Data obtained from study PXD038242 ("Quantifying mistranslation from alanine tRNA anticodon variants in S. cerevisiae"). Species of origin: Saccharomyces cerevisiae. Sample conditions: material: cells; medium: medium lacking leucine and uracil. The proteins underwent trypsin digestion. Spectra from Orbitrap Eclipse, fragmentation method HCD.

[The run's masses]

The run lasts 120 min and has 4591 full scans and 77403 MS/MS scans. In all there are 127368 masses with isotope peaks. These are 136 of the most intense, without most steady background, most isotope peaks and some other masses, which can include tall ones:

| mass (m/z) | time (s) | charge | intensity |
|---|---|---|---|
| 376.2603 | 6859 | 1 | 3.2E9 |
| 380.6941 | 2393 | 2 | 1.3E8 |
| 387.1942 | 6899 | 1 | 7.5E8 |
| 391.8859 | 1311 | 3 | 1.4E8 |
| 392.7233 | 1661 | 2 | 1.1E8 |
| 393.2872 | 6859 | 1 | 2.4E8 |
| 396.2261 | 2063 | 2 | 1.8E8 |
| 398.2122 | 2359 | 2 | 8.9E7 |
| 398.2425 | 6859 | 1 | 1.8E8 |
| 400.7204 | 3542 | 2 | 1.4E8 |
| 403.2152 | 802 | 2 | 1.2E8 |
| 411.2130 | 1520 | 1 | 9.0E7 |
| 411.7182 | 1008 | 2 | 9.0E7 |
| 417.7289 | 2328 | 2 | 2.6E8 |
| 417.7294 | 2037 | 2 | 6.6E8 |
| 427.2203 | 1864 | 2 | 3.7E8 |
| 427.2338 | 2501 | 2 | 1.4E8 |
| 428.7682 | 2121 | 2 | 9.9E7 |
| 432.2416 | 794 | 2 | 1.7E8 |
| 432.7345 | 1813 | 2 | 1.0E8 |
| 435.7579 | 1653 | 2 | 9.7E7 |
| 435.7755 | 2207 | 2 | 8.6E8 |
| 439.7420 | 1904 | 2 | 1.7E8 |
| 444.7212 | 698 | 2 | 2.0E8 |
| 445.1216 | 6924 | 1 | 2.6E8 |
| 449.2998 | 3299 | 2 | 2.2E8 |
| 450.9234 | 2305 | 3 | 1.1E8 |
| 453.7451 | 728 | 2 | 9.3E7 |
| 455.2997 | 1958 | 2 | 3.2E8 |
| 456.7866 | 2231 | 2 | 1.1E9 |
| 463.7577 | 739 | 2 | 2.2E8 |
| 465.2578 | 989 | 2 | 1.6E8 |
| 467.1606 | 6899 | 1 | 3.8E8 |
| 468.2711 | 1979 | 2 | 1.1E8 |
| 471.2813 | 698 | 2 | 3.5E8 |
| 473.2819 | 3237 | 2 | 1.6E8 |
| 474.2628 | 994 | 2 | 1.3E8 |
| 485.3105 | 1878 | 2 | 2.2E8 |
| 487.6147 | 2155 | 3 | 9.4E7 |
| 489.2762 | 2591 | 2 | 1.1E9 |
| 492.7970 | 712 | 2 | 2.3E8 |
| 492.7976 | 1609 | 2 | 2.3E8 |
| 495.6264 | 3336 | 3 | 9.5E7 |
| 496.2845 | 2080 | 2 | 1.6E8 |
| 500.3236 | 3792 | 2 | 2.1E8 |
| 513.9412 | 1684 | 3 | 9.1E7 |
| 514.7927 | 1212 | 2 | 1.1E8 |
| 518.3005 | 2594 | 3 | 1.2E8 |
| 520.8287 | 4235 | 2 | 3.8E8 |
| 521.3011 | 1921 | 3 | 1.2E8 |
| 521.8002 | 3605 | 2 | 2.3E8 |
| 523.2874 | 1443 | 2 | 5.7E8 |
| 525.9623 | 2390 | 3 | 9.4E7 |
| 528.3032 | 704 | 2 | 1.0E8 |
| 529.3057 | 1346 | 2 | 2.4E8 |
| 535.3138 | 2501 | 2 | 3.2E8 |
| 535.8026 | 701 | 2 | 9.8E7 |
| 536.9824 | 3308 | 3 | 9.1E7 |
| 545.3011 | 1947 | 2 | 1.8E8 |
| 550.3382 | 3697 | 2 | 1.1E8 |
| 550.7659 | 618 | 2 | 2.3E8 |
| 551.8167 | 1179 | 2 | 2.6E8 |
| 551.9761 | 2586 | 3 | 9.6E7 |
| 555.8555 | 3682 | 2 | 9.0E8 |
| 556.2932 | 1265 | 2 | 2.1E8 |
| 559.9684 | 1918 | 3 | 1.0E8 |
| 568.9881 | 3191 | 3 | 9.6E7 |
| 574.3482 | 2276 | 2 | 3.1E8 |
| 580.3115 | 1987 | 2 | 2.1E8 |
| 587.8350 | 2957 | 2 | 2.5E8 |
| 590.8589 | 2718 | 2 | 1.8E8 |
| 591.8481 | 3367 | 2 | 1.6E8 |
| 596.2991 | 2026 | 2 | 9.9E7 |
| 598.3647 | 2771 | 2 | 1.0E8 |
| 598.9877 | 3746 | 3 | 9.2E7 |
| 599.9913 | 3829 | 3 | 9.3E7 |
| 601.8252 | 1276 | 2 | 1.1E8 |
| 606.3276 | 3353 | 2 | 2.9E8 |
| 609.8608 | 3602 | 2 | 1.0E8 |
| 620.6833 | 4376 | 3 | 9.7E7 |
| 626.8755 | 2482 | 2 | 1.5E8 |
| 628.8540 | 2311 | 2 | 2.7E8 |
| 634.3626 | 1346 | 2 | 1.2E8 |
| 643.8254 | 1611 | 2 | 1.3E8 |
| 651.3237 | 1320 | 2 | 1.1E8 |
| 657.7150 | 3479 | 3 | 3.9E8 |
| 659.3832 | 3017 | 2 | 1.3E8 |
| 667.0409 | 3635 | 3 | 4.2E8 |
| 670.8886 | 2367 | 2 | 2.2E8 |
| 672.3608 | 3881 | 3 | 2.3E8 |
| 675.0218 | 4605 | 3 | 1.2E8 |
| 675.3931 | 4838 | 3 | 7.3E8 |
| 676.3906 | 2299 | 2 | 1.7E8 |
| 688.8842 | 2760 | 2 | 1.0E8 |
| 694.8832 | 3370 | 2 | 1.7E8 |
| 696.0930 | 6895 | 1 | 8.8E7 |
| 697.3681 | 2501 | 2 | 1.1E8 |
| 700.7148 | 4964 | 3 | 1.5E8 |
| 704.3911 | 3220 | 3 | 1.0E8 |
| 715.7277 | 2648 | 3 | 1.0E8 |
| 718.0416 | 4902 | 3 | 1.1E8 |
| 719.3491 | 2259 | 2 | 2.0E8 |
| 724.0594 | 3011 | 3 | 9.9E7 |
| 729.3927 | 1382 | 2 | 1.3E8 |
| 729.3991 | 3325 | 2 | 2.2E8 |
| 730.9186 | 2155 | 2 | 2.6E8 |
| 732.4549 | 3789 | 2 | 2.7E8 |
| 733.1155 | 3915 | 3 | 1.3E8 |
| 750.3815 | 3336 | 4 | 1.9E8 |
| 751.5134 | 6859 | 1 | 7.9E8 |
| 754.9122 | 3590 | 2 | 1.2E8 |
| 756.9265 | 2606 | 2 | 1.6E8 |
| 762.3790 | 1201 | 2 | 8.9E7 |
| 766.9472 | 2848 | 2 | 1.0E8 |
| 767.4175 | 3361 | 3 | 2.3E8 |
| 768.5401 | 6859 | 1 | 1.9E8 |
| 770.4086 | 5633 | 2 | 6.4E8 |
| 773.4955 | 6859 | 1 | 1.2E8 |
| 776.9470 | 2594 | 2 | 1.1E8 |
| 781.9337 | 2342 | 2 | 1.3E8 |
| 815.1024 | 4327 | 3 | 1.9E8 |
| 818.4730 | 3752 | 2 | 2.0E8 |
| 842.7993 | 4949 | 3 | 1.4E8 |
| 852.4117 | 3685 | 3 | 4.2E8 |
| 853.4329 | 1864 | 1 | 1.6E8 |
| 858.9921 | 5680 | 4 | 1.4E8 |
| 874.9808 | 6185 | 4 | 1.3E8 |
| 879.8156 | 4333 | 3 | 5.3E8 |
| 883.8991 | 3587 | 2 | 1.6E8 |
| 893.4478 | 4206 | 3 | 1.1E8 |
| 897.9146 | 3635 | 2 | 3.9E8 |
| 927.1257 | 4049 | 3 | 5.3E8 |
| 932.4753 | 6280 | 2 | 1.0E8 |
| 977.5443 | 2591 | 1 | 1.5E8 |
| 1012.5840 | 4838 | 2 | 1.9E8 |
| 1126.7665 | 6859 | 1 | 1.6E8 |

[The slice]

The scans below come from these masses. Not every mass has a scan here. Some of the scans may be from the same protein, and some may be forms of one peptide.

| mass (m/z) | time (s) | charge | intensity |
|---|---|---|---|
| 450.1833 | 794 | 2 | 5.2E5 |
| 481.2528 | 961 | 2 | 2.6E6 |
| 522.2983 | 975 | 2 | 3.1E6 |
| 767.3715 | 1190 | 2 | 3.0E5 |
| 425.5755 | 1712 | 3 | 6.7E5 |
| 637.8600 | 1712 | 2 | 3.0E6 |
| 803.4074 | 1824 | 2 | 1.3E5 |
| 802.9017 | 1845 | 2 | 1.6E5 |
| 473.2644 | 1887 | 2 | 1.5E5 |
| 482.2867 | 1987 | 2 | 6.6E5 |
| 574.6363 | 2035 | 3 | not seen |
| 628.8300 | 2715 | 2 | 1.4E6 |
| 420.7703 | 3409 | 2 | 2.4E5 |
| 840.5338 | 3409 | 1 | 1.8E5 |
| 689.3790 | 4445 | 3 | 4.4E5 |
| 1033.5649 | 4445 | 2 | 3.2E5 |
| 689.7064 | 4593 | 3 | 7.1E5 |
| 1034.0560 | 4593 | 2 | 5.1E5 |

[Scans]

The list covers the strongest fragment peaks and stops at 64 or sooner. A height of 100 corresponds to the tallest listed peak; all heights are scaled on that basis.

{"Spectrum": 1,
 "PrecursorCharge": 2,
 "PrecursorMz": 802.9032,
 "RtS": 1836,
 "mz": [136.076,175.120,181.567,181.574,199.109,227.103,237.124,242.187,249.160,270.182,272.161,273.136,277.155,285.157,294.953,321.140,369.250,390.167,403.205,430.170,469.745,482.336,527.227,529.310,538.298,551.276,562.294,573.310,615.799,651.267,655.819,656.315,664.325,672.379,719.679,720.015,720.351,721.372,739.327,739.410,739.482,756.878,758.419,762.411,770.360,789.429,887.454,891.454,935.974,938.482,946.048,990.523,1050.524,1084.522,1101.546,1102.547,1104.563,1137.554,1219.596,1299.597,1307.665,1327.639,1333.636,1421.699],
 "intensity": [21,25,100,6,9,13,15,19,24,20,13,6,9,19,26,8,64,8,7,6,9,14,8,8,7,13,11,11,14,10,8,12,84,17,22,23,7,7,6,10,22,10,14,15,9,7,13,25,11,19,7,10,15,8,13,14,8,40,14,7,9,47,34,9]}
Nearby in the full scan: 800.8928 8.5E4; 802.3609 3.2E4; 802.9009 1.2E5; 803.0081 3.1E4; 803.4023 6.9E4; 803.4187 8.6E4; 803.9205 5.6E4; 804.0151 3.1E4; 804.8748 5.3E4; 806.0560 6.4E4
Likeliest peptide: TK(ac)NDNVESLNSSVR (0.90)
Assigned peaks:
175.120 → y1
562.294 → y5
762.411 → y7
891.454 → y8
990.523 → y9
1104.563 → y10
1219.596 → y11
1333.636 → y12
272.161 → b2

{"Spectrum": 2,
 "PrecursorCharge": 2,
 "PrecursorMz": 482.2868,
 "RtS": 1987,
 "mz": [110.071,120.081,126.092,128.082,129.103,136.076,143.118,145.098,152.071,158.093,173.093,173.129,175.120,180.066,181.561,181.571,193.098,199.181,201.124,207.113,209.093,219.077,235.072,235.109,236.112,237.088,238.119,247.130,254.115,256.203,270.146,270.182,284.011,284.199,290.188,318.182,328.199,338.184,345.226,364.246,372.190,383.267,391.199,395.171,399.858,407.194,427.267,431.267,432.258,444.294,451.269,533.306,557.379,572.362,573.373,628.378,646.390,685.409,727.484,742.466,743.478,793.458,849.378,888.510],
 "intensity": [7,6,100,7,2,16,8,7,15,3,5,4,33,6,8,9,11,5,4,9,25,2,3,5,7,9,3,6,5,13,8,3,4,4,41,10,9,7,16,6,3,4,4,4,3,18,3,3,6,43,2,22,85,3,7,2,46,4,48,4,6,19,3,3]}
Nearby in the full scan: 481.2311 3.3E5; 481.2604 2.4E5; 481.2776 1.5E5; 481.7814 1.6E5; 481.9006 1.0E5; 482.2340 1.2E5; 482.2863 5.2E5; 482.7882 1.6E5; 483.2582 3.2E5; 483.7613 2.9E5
Likeliest peptide: K(ac)FLTSK(ac)R (0.90)
Assigned peaks:
175.120 → y1
345.226 → y2
432.258 → y3
533.306 → y4
646.390 → y5
793.458 → y6
318.182 → b2
431.267 → b3
158.093 → y1-NH3
328.199 → y2-NH3
628.378 → y5-H2O
143.118 → a1
290.188 → a2
120.081 → immonium F
126.092 → immonium K(ac)-NH3

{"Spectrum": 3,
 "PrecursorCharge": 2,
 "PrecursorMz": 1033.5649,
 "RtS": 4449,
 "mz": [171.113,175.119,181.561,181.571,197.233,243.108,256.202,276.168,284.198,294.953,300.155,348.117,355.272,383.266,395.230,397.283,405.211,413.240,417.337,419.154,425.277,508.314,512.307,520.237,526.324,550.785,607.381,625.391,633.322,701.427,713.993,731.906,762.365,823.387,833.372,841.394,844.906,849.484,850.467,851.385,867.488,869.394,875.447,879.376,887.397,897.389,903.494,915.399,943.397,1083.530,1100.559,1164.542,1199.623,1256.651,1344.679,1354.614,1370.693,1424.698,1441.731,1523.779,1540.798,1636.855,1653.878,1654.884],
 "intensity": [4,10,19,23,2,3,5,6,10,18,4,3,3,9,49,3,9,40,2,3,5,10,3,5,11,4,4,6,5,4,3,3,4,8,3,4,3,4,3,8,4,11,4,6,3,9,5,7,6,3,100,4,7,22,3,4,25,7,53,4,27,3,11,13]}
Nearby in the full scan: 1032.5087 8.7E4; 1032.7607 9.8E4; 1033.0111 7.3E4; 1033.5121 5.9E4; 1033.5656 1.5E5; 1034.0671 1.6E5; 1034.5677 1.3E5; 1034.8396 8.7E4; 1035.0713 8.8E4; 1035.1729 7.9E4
Likeliest peptide: ELK(ac)LVANGVPQLEIDETR (0.99)
Assigned peaks:
175.119 → y1
276.168 → y2
405.211 → y3
520.237 → y4
633.322 → y5
762.365 → y6
875.447 → y7
1100.559 → y9
550.785 → y9^2+
1199.623 → y10
1256.651 → y11
1370.693 → y12
1441.731 → y13
1540.798 → y14
1653.878 → y15
413.240 → b3
526.324 → b4
625.391 → b5
867.488 → b8
1083.530 → y9-NH3
1424.698 → y13-NH3
1523.779 → y14-NH3
1636.855 → y15-NH3
903.494 → y16-H2O^2+
395.230 → b3-H2O
508.314 → b4-H2O
607.381 → b5-H2O
849.484 → b8-H2O
850.467 → b8-NH3
171.113 → internal VA
243.108 → internal ANG
256.202 → internal LK(ac)-CO
284.198 → internal LK(ac)
383.266 → internal K(ac)LV
397.283 → internal LK(ac)L
1654.884 → y15 M+1

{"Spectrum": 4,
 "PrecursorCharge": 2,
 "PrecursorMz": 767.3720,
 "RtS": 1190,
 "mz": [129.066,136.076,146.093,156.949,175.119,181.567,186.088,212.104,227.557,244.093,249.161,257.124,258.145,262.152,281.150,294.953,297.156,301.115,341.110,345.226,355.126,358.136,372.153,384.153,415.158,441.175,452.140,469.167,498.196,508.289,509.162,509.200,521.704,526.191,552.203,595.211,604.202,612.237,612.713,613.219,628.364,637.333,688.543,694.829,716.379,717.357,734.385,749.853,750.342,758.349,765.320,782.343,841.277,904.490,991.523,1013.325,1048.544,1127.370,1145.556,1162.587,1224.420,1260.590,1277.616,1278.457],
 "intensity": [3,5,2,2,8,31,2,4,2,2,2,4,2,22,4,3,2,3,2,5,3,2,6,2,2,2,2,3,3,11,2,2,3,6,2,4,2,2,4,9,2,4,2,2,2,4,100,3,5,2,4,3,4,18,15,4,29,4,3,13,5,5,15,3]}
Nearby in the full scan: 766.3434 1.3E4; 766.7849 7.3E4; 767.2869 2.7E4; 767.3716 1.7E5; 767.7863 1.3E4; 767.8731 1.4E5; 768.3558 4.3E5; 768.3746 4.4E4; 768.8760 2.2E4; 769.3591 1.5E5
Likeliest peptide: AGQDNGSK(ac)PEYK(ac)R (0.90)
Assigned peaks:
175.119 → y1
345.226 → y2
508.289 → y3
637.333 → y4
734.385 → y5
904.490 → y6
991.523 → y7
1048.544 → y8
1162.587 → y9
1277.616 → y10
129.066 → b2
257.124 → b3
372.153 → b4
716.379 → y5-H2O
717.357 → y5-NH3
1145.556 → y9-NH3
1260.590 → y10-NH3
694.829 → y11-NH3^2+
355.126 → b4-NH3
469.167 → b5-NH3
526.191 → b6-NH3
612.237 → b7-H2O
613.219 → b7-NH3
782.343 → b8-H2O
186.088 → internal GQ
244.093 → internal QD
258.145 → internal SK(ac)
301.115 → internal GQD
358.136 → internal QDN
415.158 → internal GQDN
136.076 → immonium Y

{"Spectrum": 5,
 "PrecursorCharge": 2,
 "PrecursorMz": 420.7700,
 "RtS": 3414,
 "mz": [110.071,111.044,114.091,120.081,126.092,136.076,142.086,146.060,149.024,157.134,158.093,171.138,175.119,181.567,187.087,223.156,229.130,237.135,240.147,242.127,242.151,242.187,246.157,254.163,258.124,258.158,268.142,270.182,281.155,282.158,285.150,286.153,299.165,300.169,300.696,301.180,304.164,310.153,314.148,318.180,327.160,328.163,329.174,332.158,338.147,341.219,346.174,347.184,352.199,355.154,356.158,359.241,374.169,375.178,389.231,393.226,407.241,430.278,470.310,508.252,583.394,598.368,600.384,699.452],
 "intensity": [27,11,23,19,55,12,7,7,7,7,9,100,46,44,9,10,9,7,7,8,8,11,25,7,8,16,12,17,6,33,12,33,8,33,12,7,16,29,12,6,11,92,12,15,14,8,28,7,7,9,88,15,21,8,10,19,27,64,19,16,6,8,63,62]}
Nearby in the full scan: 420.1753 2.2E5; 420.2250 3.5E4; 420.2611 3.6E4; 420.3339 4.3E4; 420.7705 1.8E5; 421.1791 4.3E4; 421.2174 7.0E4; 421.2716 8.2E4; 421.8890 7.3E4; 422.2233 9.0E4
Likeliest peptide: (ac)-VVK(ac)AIAR (0.99)
Assigned peaks:
175.119 → y1
246.157 → y2
359.241 → y3
430.278 → y4
600.384 → y5
300.696 → y5^2+
699.452 → y6
142.086 → b1
158.093 → y1-NH3
229.130 → y2-NH3
114.091 → a1
341.219 → internal VK(ac)A
126.092 → immonium K(ac)-NH3

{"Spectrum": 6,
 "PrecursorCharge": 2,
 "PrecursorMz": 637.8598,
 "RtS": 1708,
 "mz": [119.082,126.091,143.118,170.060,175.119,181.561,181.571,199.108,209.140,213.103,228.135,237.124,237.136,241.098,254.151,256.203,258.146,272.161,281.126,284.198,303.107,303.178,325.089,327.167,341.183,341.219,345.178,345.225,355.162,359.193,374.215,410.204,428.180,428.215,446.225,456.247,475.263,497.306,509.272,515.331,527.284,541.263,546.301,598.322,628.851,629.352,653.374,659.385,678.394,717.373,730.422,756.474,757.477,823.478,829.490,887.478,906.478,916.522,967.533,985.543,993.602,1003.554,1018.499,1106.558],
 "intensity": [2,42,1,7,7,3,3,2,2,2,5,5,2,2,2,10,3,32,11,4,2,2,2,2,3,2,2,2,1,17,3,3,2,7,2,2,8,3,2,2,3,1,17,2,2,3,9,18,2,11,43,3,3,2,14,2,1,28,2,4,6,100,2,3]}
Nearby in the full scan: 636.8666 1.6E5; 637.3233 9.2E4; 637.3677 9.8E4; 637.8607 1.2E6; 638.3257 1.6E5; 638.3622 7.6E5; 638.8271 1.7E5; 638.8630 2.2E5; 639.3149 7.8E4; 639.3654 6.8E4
Likeliest peptide: TK(ac)SSVALATAQR (0.99)
Assigned peaks:
175.119 → y1
303.178 → y2
374.215 → y3
475.263 → y4
546.301 → y5
659.385 → y6
730.422 → y7
829.490 → y8
916.522 → y9
1003.554 → y10
272.161 → b2
359.193 → b3
446.225 → b4
985.543 → y10-H2O
254.151 → b2-H2O
341.183 → b3-H2O
428.215 → b4-H2O
527.284 → b5-H2O
598.322 → b6-H2O
628.851 → p-H2O^2+
258.146 → internal K(ac)S
284.198 → internal VAL
327.167 → internal K(ac)SS-H2O
345.178 → internal K(ac)SS
126.091 → immonium K(ac)-NH3
143.118 → immonium K(ac)
629.352 → p-H2O^2+ M+1

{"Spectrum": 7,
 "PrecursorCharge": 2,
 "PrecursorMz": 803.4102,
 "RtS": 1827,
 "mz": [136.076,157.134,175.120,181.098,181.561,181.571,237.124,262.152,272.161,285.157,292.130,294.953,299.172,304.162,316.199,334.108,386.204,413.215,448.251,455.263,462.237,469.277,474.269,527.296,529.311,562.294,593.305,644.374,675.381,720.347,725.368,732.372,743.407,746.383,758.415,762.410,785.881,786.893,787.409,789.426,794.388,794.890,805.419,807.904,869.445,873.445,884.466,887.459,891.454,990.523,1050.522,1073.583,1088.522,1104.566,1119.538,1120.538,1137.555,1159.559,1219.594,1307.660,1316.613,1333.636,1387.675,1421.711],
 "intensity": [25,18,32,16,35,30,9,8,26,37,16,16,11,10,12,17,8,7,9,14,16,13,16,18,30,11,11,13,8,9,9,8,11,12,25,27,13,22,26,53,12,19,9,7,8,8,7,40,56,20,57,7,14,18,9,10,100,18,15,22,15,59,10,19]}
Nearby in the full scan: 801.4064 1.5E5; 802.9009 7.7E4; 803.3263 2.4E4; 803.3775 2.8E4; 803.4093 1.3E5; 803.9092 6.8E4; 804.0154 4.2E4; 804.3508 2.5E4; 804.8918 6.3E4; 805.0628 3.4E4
Likeliest peptide: TK(ac)NDNVESLNSSVR with an M+1 precursor (0.90)
Assigned peaks:
175.120 → y1
448.251 → y4
562.294 → y5
675.381 → y6
762.410 → y7
891.454 → y8
990.523 → y9
1104.566 → y10
1219.594 → y11
1333.636 → y12
272.161 → b2
386.204 → b3
873.445 → y8-H2O
1316.613 → y12-NH3
794.388 → p-NH3^2+
794.890 → p-NH3^2+ M+1

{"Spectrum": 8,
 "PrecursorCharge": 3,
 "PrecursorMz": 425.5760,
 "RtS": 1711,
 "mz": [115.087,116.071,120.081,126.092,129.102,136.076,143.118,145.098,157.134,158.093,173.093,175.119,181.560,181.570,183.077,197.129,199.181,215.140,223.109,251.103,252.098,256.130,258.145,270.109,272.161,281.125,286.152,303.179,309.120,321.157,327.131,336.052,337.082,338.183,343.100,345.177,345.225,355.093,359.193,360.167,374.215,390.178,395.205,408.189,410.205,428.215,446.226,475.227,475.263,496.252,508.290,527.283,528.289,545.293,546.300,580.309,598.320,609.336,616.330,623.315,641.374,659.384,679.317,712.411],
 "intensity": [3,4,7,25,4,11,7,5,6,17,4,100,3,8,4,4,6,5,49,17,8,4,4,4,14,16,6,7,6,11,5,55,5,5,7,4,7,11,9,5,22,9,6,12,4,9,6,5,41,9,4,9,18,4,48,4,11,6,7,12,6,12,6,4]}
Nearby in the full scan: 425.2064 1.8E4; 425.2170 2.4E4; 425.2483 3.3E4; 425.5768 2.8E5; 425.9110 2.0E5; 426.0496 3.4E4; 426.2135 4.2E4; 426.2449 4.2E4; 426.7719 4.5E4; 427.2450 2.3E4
The same neutral mass as scan 6, in a different charge state and at about the same time. Recurring here: that scan's b3, b4, y1, y2, y3, y4, y5 and y6.
Likeliest peptide: TK(ac)SSVALATAQR (0.95)
Assigned peaks:
175.119 → y1
303.179 → y2
374.215 → y3
475.263 → y4
546.300 → y5
659.384 → y6
272.161 → b2
359.193 → b3
446.226 → b4
545.293 → b5
616.330 → b6
158.093 → y1-NH3
286.152 → y2-NH3
528.289 → y5-H2O
641.374 → y6-H2O
712.411 → y7-H2O
428.215 → b4-H2O
527.283 → b5-H2O
598.320 → b6-H2O
145.098 → internal AT-CO
173.093 → internal AT
258.145 → internal K(ac)S
345.177 → internal K(ac)SS
126.092 → immonium K(ac)-NH3
143.118 → immonium K(ac)

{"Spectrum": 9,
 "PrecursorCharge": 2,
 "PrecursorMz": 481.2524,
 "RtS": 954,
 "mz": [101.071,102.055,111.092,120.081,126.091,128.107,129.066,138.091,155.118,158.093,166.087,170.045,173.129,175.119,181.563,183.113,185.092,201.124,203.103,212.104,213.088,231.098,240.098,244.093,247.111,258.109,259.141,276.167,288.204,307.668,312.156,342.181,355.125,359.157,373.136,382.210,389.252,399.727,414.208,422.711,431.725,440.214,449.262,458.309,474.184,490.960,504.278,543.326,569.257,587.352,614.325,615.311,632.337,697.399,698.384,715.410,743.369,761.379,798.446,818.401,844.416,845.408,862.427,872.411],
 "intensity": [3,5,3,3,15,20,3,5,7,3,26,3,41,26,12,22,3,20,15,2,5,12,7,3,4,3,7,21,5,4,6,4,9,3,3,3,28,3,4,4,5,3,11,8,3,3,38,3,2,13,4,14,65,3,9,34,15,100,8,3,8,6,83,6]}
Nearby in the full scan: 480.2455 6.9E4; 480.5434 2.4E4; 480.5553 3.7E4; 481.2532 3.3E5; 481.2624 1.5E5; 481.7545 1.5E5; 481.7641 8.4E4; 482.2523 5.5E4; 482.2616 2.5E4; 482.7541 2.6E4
Likeliest peptide: VTEQDITR (0.99)
Assigned peaks:
175.119 → y1
276.167 → y2
389.252 → y3
504.278 → y4
632.337 → y5
761.379 → y6
862.427 → y7
201.124 → b2
158.093 → y1-NH3
259.141 → y2-NH3
614.325 → y5-H2O
615.311 → y5-NH3
307.668 → y5-H2O^2+
743.369 → y6-H2O
844.416 → y7-H2O
845.408 → y7-NH3
422.711 → y7-H2O^2+
183.113 → b2-H2O
312.156 → b3-H2O
440.214 → b4-H2O
173.129 → a2
203.103 → internal TE-CO
213.088 → internal TE-H2O
231.098 → internal TE
240.098 → internal EQ-H2O
244.093 → internal QD
258.109 → internal EQ
355.125 → internal EQD-H2O
359.157 → internal TEQ
373.136 → internal EQD
474.184 → internal TEQD
101.071 → immonium Q
102.055 → immonium E

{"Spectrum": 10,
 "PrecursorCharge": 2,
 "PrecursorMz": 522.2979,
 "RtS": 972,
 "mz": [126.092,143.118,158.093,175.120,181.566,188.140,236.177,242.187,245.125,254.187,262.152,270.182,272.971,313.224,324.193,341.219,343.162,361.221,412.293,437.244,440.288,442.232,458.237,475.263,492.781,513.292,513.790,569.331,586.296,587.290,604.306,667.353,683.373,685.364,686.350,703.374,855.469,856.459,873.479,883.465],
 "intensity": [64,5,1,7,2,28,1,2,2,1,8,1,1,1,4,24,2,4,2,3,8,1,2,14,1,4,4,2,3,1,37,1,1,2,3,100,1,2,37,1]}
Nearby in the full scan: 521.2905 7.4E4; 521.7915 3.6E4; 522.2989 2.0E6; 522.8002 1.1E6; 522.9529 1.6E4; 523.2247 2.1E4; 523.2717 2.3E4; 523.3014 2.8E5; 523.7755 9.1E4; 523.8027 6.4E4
Likeliest peptide: K(ac)K(ac)VENVSR (0.90)
Assigned peaks:
175.120 → y1
262.152 → y2
361.221 → y3
475.263 → y4
604.306 → y5
703.374 → y6
873.479 → y7
437.244 → y7^2+
341.219 → b2
440.288 → b3
569.331 → b4
683.373 → b5
158.093 → y1-NH3
245.125 → y2-NH3
458.237 → y4-NH3
586.296 → y5-H2O
685.364 → y6-H2O
686.350 → y6-NH3
855.469 → y7-H2O
856.459 → y7-NH3
324.193 → b2-NH3
143.118 → a1
313.224 → a2
412.293 → a3
513.292 → p-H2O^2+
242.187 → internal K(ac)V-CO
270.182 → internal K(ac)V
343.162 → internal VEN
442.232 → internal VENV
126.092 → immonium K(ac)-NH3
513.790 → p-H2O^2+ M+1

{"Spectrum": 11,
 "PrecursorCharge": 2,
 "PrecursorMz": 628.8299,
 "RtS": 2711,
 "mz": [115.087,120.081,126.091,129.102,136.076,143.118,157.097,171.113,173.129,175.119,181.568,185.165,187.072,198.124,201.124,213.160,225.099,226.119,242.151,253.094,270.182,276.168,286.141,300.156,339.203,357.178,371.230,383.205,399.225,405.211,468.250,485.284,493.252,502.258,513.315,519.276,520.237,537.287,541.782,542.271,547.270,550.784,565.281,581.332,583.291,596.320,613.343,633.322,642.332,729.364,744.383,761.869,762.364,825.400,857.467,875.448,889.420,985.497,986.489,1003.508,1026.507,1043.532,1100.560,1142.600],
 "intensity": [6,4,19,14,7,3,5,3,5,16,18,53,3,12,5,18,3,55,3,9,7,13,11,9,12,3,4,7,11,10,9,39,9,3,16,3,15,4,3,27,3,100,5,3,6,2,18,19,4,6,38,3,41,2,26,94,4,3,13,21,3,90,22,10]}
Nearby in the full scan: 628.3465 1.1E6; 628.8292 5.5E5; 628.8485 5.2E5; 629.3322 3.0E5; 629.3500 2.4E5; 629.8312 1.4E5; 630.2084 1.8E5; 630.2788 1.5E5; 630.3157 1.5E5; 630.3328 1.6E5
Compared with scan 3, the neutral mass is about 809.47 Da lighter. The peaks in common include scan 3's y2, y3, y4, y5, y6, y7, y9 and y9^2+.
Likeliest peptide: GVPQLEIDETR (0.99)
Assigned peaks:
175.119 → y1
276.168 → y2
405.211 → y3
520.237 → y4
633.322 → y5
762.364 → y6
875.448 → y7
1003.508 → y8
502.258 → y8^2+
1100.560 → y9
550.784 → y9^2+
157.097 → b2
985.497 → y8-H2O
986.489 → y8-NH3
493.252 → y8-H2O^2+
541.782 → y9-H2O^2+
542.271 → y9-NH3^2+
129.102 → a2
198.124 → internal PQ-CO
226.119 → internal PQ
242.151 → internal QL
339.203 → internal PQL
581.332 → internal PQLEI

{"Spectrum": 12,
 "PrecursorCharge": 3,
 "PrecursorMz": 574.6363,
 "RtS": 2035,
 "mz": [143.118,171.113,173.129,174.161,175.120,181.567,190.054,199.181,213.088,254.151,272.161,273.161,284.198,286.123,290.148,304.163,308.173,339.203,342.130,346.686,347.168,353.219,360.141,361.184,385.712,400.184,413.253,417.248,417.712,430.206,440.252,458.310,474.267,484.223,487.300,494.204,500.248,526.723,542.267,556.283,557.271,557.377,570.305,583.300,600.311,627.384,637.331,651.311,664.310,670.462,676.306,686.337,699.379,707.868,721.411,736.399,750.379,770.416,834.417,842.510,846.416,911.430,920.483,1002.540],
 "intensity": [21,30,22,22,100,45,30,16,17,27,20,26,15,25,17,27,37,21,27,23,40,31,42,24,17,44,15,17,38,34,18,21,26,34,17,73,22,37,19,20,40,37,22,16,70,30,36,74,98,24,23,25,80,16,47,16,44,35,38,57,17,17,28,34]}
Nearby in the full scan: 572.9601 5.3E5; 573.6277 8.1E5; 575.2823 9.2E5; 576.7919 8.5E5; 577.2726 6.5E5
Likeliest peptide: K(ac)HFQHC(cam)GDIVK(ac)IR (0.90)
Assigned peaks:
175.120 → y1
458.310 → y3
557.377 → y4
670.462 → y5
842.510 → y7
1002.540 → y8
570.305 → y9^2+
707.868 → y11^2+
308.173 → b2
583.300 → b4
526.723 → b8^2+
143.118 → a1

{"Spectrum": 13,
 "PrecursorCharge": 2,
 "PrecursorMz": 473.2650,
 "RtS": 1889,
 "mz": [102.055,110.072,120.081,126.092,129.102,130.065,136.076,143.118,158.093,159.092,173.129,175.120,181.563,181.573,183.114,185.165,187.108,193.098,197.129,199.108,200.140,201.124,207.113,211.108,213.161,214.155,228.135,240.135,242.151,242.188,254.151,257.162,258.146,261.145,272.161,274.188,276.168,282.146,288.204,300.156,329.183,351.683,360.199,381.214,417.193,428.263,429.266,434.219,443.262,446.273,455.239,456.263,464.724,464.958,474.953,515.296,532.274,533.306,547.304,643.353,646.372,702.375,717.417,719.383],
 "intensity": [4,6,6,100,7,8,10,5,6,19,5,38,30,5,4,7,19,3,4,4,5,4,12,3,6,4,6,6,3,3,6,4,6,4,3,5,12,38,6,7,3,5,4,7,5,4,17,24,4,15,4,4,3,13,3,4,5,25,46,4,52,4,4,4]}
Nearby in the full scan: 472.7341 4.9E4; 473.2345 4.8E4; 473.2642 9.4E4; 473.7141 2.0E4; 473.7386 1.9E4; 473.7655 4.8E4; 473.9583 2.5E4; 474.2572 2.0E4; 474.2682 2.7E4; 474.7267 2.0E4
Likeliest peptide: EK(ac)VIC(cam)VR (0.95)
Assigned peaks:
175.120 → y1
274.188 → y2
434.219 → y3
547.304 → y4
646.372 → y5
300.156 → b2
158.093 → y1-NH3
257.162 → y2-NH3
417.193 → y3-NH3
282.146 → b2-H2O
381.214 → b3-H2O
102.055 → a1
272.161 → a2
126.092 → immonium K(ac)-NH3
143.118 → immonium K(ac)

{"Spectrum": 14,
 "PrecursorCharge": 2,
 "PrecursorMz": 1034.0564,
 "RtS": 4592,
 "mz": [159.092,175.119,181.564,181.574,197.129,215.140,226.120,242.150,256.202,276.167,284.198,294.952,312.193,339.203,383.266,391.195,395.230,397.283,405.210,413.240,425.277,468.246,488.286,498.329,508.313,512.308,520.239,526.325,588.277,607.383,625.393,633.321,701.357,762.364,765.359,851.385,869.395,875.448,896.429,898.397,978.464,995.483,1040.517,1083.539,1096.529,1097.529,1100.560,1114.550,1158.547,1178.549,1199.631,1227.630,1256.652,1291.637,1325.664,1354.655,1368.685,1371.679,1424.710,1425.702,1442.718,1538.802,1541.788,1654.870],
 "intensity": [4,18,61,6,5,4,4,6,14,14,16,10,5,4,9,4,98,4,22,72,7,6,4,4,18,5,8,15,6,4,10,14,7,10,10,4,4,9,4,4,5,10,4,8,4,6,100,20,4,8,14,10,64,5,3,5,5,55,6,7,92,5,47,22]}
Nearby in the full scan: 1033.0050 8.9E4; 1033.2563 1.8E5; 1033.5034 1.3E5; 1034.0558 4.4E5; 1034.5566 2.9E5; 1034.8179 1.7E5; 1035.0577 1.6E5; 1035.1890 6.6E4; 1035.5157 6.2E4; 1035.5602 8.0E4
Against scan 3, this peptide measures about 0.98 Da heavier. Shared peaks include that scan's y3, y4, y5, y6, y7, y9, y10 and y11. Shifted by that mass: that scan's y12 to 1371.679, y13 to 1442.718, y14 to 1541.788, y15 to 1654.870.
Likeliest peptide: ELK(ac)LVAN(deam)GVPQLEIDETR (0.90)
Assigned peaks:
175.119 → y1
276.167 → y2
405.210 → y3
520.239 → y4
633.321 → y5
762.364 → y6
875.448 → y7
1100.560 → y9
1199.631 → y10
1256.652 → y11
1371.679 → y12
1442.718 → y13
1541.788 → y14
1654.870 → y15
413.240 → b3
526.325 → b4
625.393 → b5
1083.539 → y9-NH3
1354.655 → y12-NH3
1424.710 → y13-H2O
395.230 → b3-H2O
508.313 → b4-H2O
607.383 → b5-H2O
215.140 → a2
498.329 → a4
197.129 → internal VP
226.120 → internal PQ
242.150 → internal QL
256.202 → internal LK(ac)-CO
284.198 → internal LK(ac)
339.203 → internal PQL
383.266 → internal K(ac)LV
397.283 → internal LK(ac)L
468.246 → internal PQLE
1425.702 → y13-H2O M+1

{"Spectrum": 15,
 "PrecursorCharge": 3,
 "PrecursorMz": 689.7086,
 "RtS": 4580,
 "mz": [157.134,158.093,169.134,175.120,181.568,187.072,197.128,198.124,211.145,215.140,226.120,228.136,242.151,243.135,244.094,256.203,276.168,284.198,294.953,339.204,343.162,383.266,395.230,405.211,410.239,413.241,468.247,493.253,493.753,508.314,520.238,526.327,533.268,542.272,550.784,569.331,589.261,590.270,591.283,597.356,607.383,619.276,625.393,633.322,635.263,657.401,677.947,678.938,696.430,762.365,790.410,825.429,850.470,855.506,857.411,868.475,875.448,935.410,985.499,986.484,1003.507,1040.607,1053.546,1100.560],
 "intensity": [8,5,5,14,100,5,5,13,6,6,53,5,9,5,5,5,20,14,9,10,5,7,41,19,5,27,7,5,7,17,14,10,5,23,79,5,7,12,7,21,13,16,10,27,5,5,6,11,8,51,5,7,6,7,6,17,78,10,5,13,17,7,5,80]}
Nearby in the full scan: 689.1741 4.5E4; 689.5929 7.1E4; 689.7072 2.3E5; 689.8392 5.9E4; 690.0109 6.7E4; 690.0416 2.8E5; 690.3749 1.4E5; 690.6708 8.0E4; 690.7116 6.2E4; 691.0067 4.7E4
Same neutral mass as scan 14, at another charge and at about the same time. Recurring here: scan 14's y1, y2, y3, y4, y5, y6, y7 and y9.
Likeliest peptide: ELK(ac)LVAN(deam)GVPQLEIDETR (0.90)
Assigned peaks:
175.120 → y1
276.168 → y2
405.211 → y3
520.238 → y4
633.322 → y5
762.365 → y6
875.448 → y7
1003.507 → y8
1100.560 → y9
550.784 → y9^2+
243.135 → b2
413.241 → b3
526.327 → b4
625.393 → b5
696.430 → b6
868.475 → b8
158.093 → y1-NH3
985.499 → y8-H2O
986.484 → y8-NH3
493.253 → y8-H2O^2+
542.272 → y9-NH3^2+
395.230 → b3-H2O
508.314 → b4-H2O
607.383 → b5-H2O
850.470 → b8-H2O
215.140 → a2
169.134 → internal VP-CO
187.072 → internal AN(deam)
197.128 → internal VP
198.124 → internal PQ-CO
226.120 → internal PQ
242.151 → internal QL
244.094 → internal AN(deam)G
256.203 → internal LK(ac)-CO
284.198 → internal LK(ac)
339.204 → internal PQL
343.162 → internal VAN(deam)G
383.266 → internal K(ac)LV
468.247 → internal PQLE

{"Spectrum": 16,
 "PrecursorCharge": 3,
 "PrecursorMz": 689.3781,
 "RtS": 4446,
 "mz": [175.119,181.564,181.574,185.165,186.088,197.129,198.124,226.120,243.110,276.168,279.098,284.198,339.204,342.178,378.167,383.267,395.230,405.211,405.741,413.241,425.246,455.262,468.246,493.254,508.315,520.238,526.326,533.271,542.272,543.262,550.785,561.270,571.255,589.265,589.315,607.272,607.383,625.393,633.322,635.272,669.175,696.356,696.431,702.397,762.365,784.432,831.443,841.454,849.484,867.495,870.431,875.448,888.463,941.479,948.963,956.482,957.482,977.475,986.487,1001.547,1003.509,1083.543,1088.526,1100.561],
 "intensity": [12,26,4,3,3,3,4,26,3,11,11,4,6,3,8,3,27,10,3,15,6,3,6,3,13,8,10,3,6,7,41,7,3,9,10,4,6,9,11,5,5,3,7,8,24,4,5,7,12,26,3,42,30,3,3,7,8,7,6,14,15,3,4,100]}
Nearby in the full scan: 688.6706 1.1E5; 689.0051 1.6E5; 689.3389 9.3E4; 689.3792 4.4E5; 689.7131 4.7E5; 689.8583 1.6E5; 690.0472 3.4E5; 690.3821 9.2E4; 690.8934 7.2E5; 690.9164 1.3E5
The same neutral mass as scan 3, at another charge and at about the same time. Shared peaks include scan 3's y2, y3, y4, y5, y6, y7, y9 and y9^2+.
Likeliest peptide: ELK(ac)LVANGVPQLEIDETR (0.95); or (ac)-ELKLVANGVPQLEIDETR (0.05)
The peaks do not settle the modification site.
Assigned peaks under the best match:
175.119 → y1
276.168 → y2
405.211 → y3
520.238 → y4
633.322 → y5
762.365 → y6
875.448 → y7
1003.509 → y8
1100.561 → y9
550.785 → y9^2+
413.241 → b3
526.326 → b4
625.393 → b5
696.431 → b6
405.741 → b7^2+
867.495 → b8
986.487 → y8-NH3
493.254 → y8-H2O^2+
1083.543 → y9-NH3
542.272 → y9-NH3^2+
395.230 → b3-H2O
508.315 → b4-H2O
607.383 → b5-H2O
849.484 → b8-H2O
425.246 → b8-H2O^2+
186.088 → internal AN
197.129 → internal VP
198.124 → internal PQ-CO
226.120 → internal PQ
243.110 → internal ANG
284.198 → internal LK(ac)
339.204 → internal PQL
342.178 → internal VANG
383.267 → internal K(ac)LV
468.246 → internal PQLE
696.356 → internal PQLEID

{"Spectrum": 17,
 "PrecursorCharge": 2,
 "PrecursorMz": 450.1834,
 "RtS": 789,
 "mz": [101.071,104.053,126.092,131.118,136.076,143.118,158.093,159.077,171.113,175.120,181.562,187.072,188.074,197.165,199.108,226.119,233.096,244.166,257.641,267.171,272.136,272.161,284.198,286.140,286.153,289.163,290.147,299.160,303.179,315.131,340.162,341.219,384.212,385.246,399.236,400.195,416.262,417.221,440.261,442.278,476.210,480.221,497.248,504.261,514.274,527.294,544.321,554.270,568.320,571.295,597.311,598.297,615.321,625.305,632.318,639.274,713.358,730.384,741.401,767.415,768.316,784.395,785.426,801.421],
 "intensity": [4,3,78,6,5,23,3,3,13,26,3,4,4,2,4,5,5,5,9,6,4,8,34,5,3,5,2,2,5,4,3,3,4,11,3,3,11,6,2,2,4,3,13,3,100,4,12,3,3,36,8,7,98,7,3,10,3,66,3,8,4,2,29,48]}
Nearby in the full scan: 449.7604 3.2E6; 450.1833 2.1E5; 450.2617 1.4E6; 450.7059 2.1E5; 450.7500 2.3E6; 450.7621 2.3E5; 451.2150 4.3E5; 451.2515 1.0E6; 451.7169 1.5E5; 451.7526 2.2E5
Likeliest peptide: MEYGEDR (0.90)
Assigned peaks:
175.120 → y1
290.147 → y2
476.210 → y4
639.274 → y5
768.316 → y6
158.093 → y1-NH3
272.136 → y2-H2O
233.096 → a2
104.053 → immonium M
136.076 → immonium Y
Probably mixed in: VADAQIQR (2+, m/z 450.75): b2 171.113, b3 286.140, y2 303.179, y3 416.262, y4 544.321, y6 730.384, y7 801.421

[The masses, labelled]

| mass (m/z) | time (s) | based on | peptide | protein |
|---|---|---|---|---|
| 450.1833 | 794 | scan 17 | MEYGEDR | NOP13 |
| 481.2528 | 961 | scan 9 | VTEQDITR | NOP13 |
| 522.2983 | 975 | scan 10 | K(ac)K(ac)VENVSR | NOP13 |
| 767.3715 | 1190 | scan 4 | AGQDNGSK(ac)PEYK(ac)R | NOP13 |
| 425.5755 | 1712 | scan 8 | TK(ac)SSVALATAQR | NOP13 |
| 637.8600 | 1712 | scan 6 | TK(ac)SSVALATAQR | NOP13 |
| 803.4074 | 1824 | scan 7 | TK(ac)NDNVESLNSSVR with an M+1 precursor | MRPL51 |
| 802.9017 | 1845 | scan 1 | TK(ac)NDNVESLNSSVR | MRPL51 |
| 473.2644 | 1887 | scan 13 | EK(ac)VIC(cam)VR | MRPL51 |
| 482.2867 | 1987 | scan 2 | K(ac)FLTSK(ac)R | MRPL51 |
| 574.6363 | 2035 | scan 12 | K(ac)HFQHC(cam)GDIVK(ac)IR | NOP13 |
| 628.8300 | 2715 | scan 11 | GVPQLEIDETR | ARG7 |
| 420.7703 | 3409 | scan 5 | (ac)-VVK(ac)AIAR | MRPL51 |
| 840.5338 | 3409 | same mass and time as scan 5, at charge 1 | (ac)-VVK(ac)AIAR | MRPL51 |
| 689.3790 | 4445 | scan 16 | ELK(ac)LVANGVPQLEIDETR (site uncertain) | ARG7 |
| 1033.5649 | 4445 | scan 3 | ELK(ac)LVANGVPQLEIDETR | ARG7 |
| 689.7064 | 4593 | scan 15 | ELK(ac)LVAN(deam)GVPQLEIDETR | ARG7 |
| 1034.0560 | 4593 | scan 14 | ELK(ac)LVAN(deam)GVPQLEIDETR | ARG7 |

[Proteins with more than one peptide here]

- Scans 1, 2, 5, 7 and 13: 4 peptides of Large ribosomal subunit protein mL43 (MRPL51, Q06090). These scans cover residues 2-8, 42-48, 81-87 and 113-126 of its 140 residues.
- Scans 3, 11, 14, 15 and 16: 2 peptides of Arginine biosynthesis bifunctional protein ArgJ, mitochondrial (ARG7, Q04728). These scans cover residues 381-398 of its 441 residues.
- Scans 4, 6, 8, 9, 10, 12 and 17: 6 peptides of Nucleolar protein 13 (NOP13, P53883). These scans cover residues 159-166, 257-269, 312-318, 325-332, 349-361 and 376-387 of its 403 residues.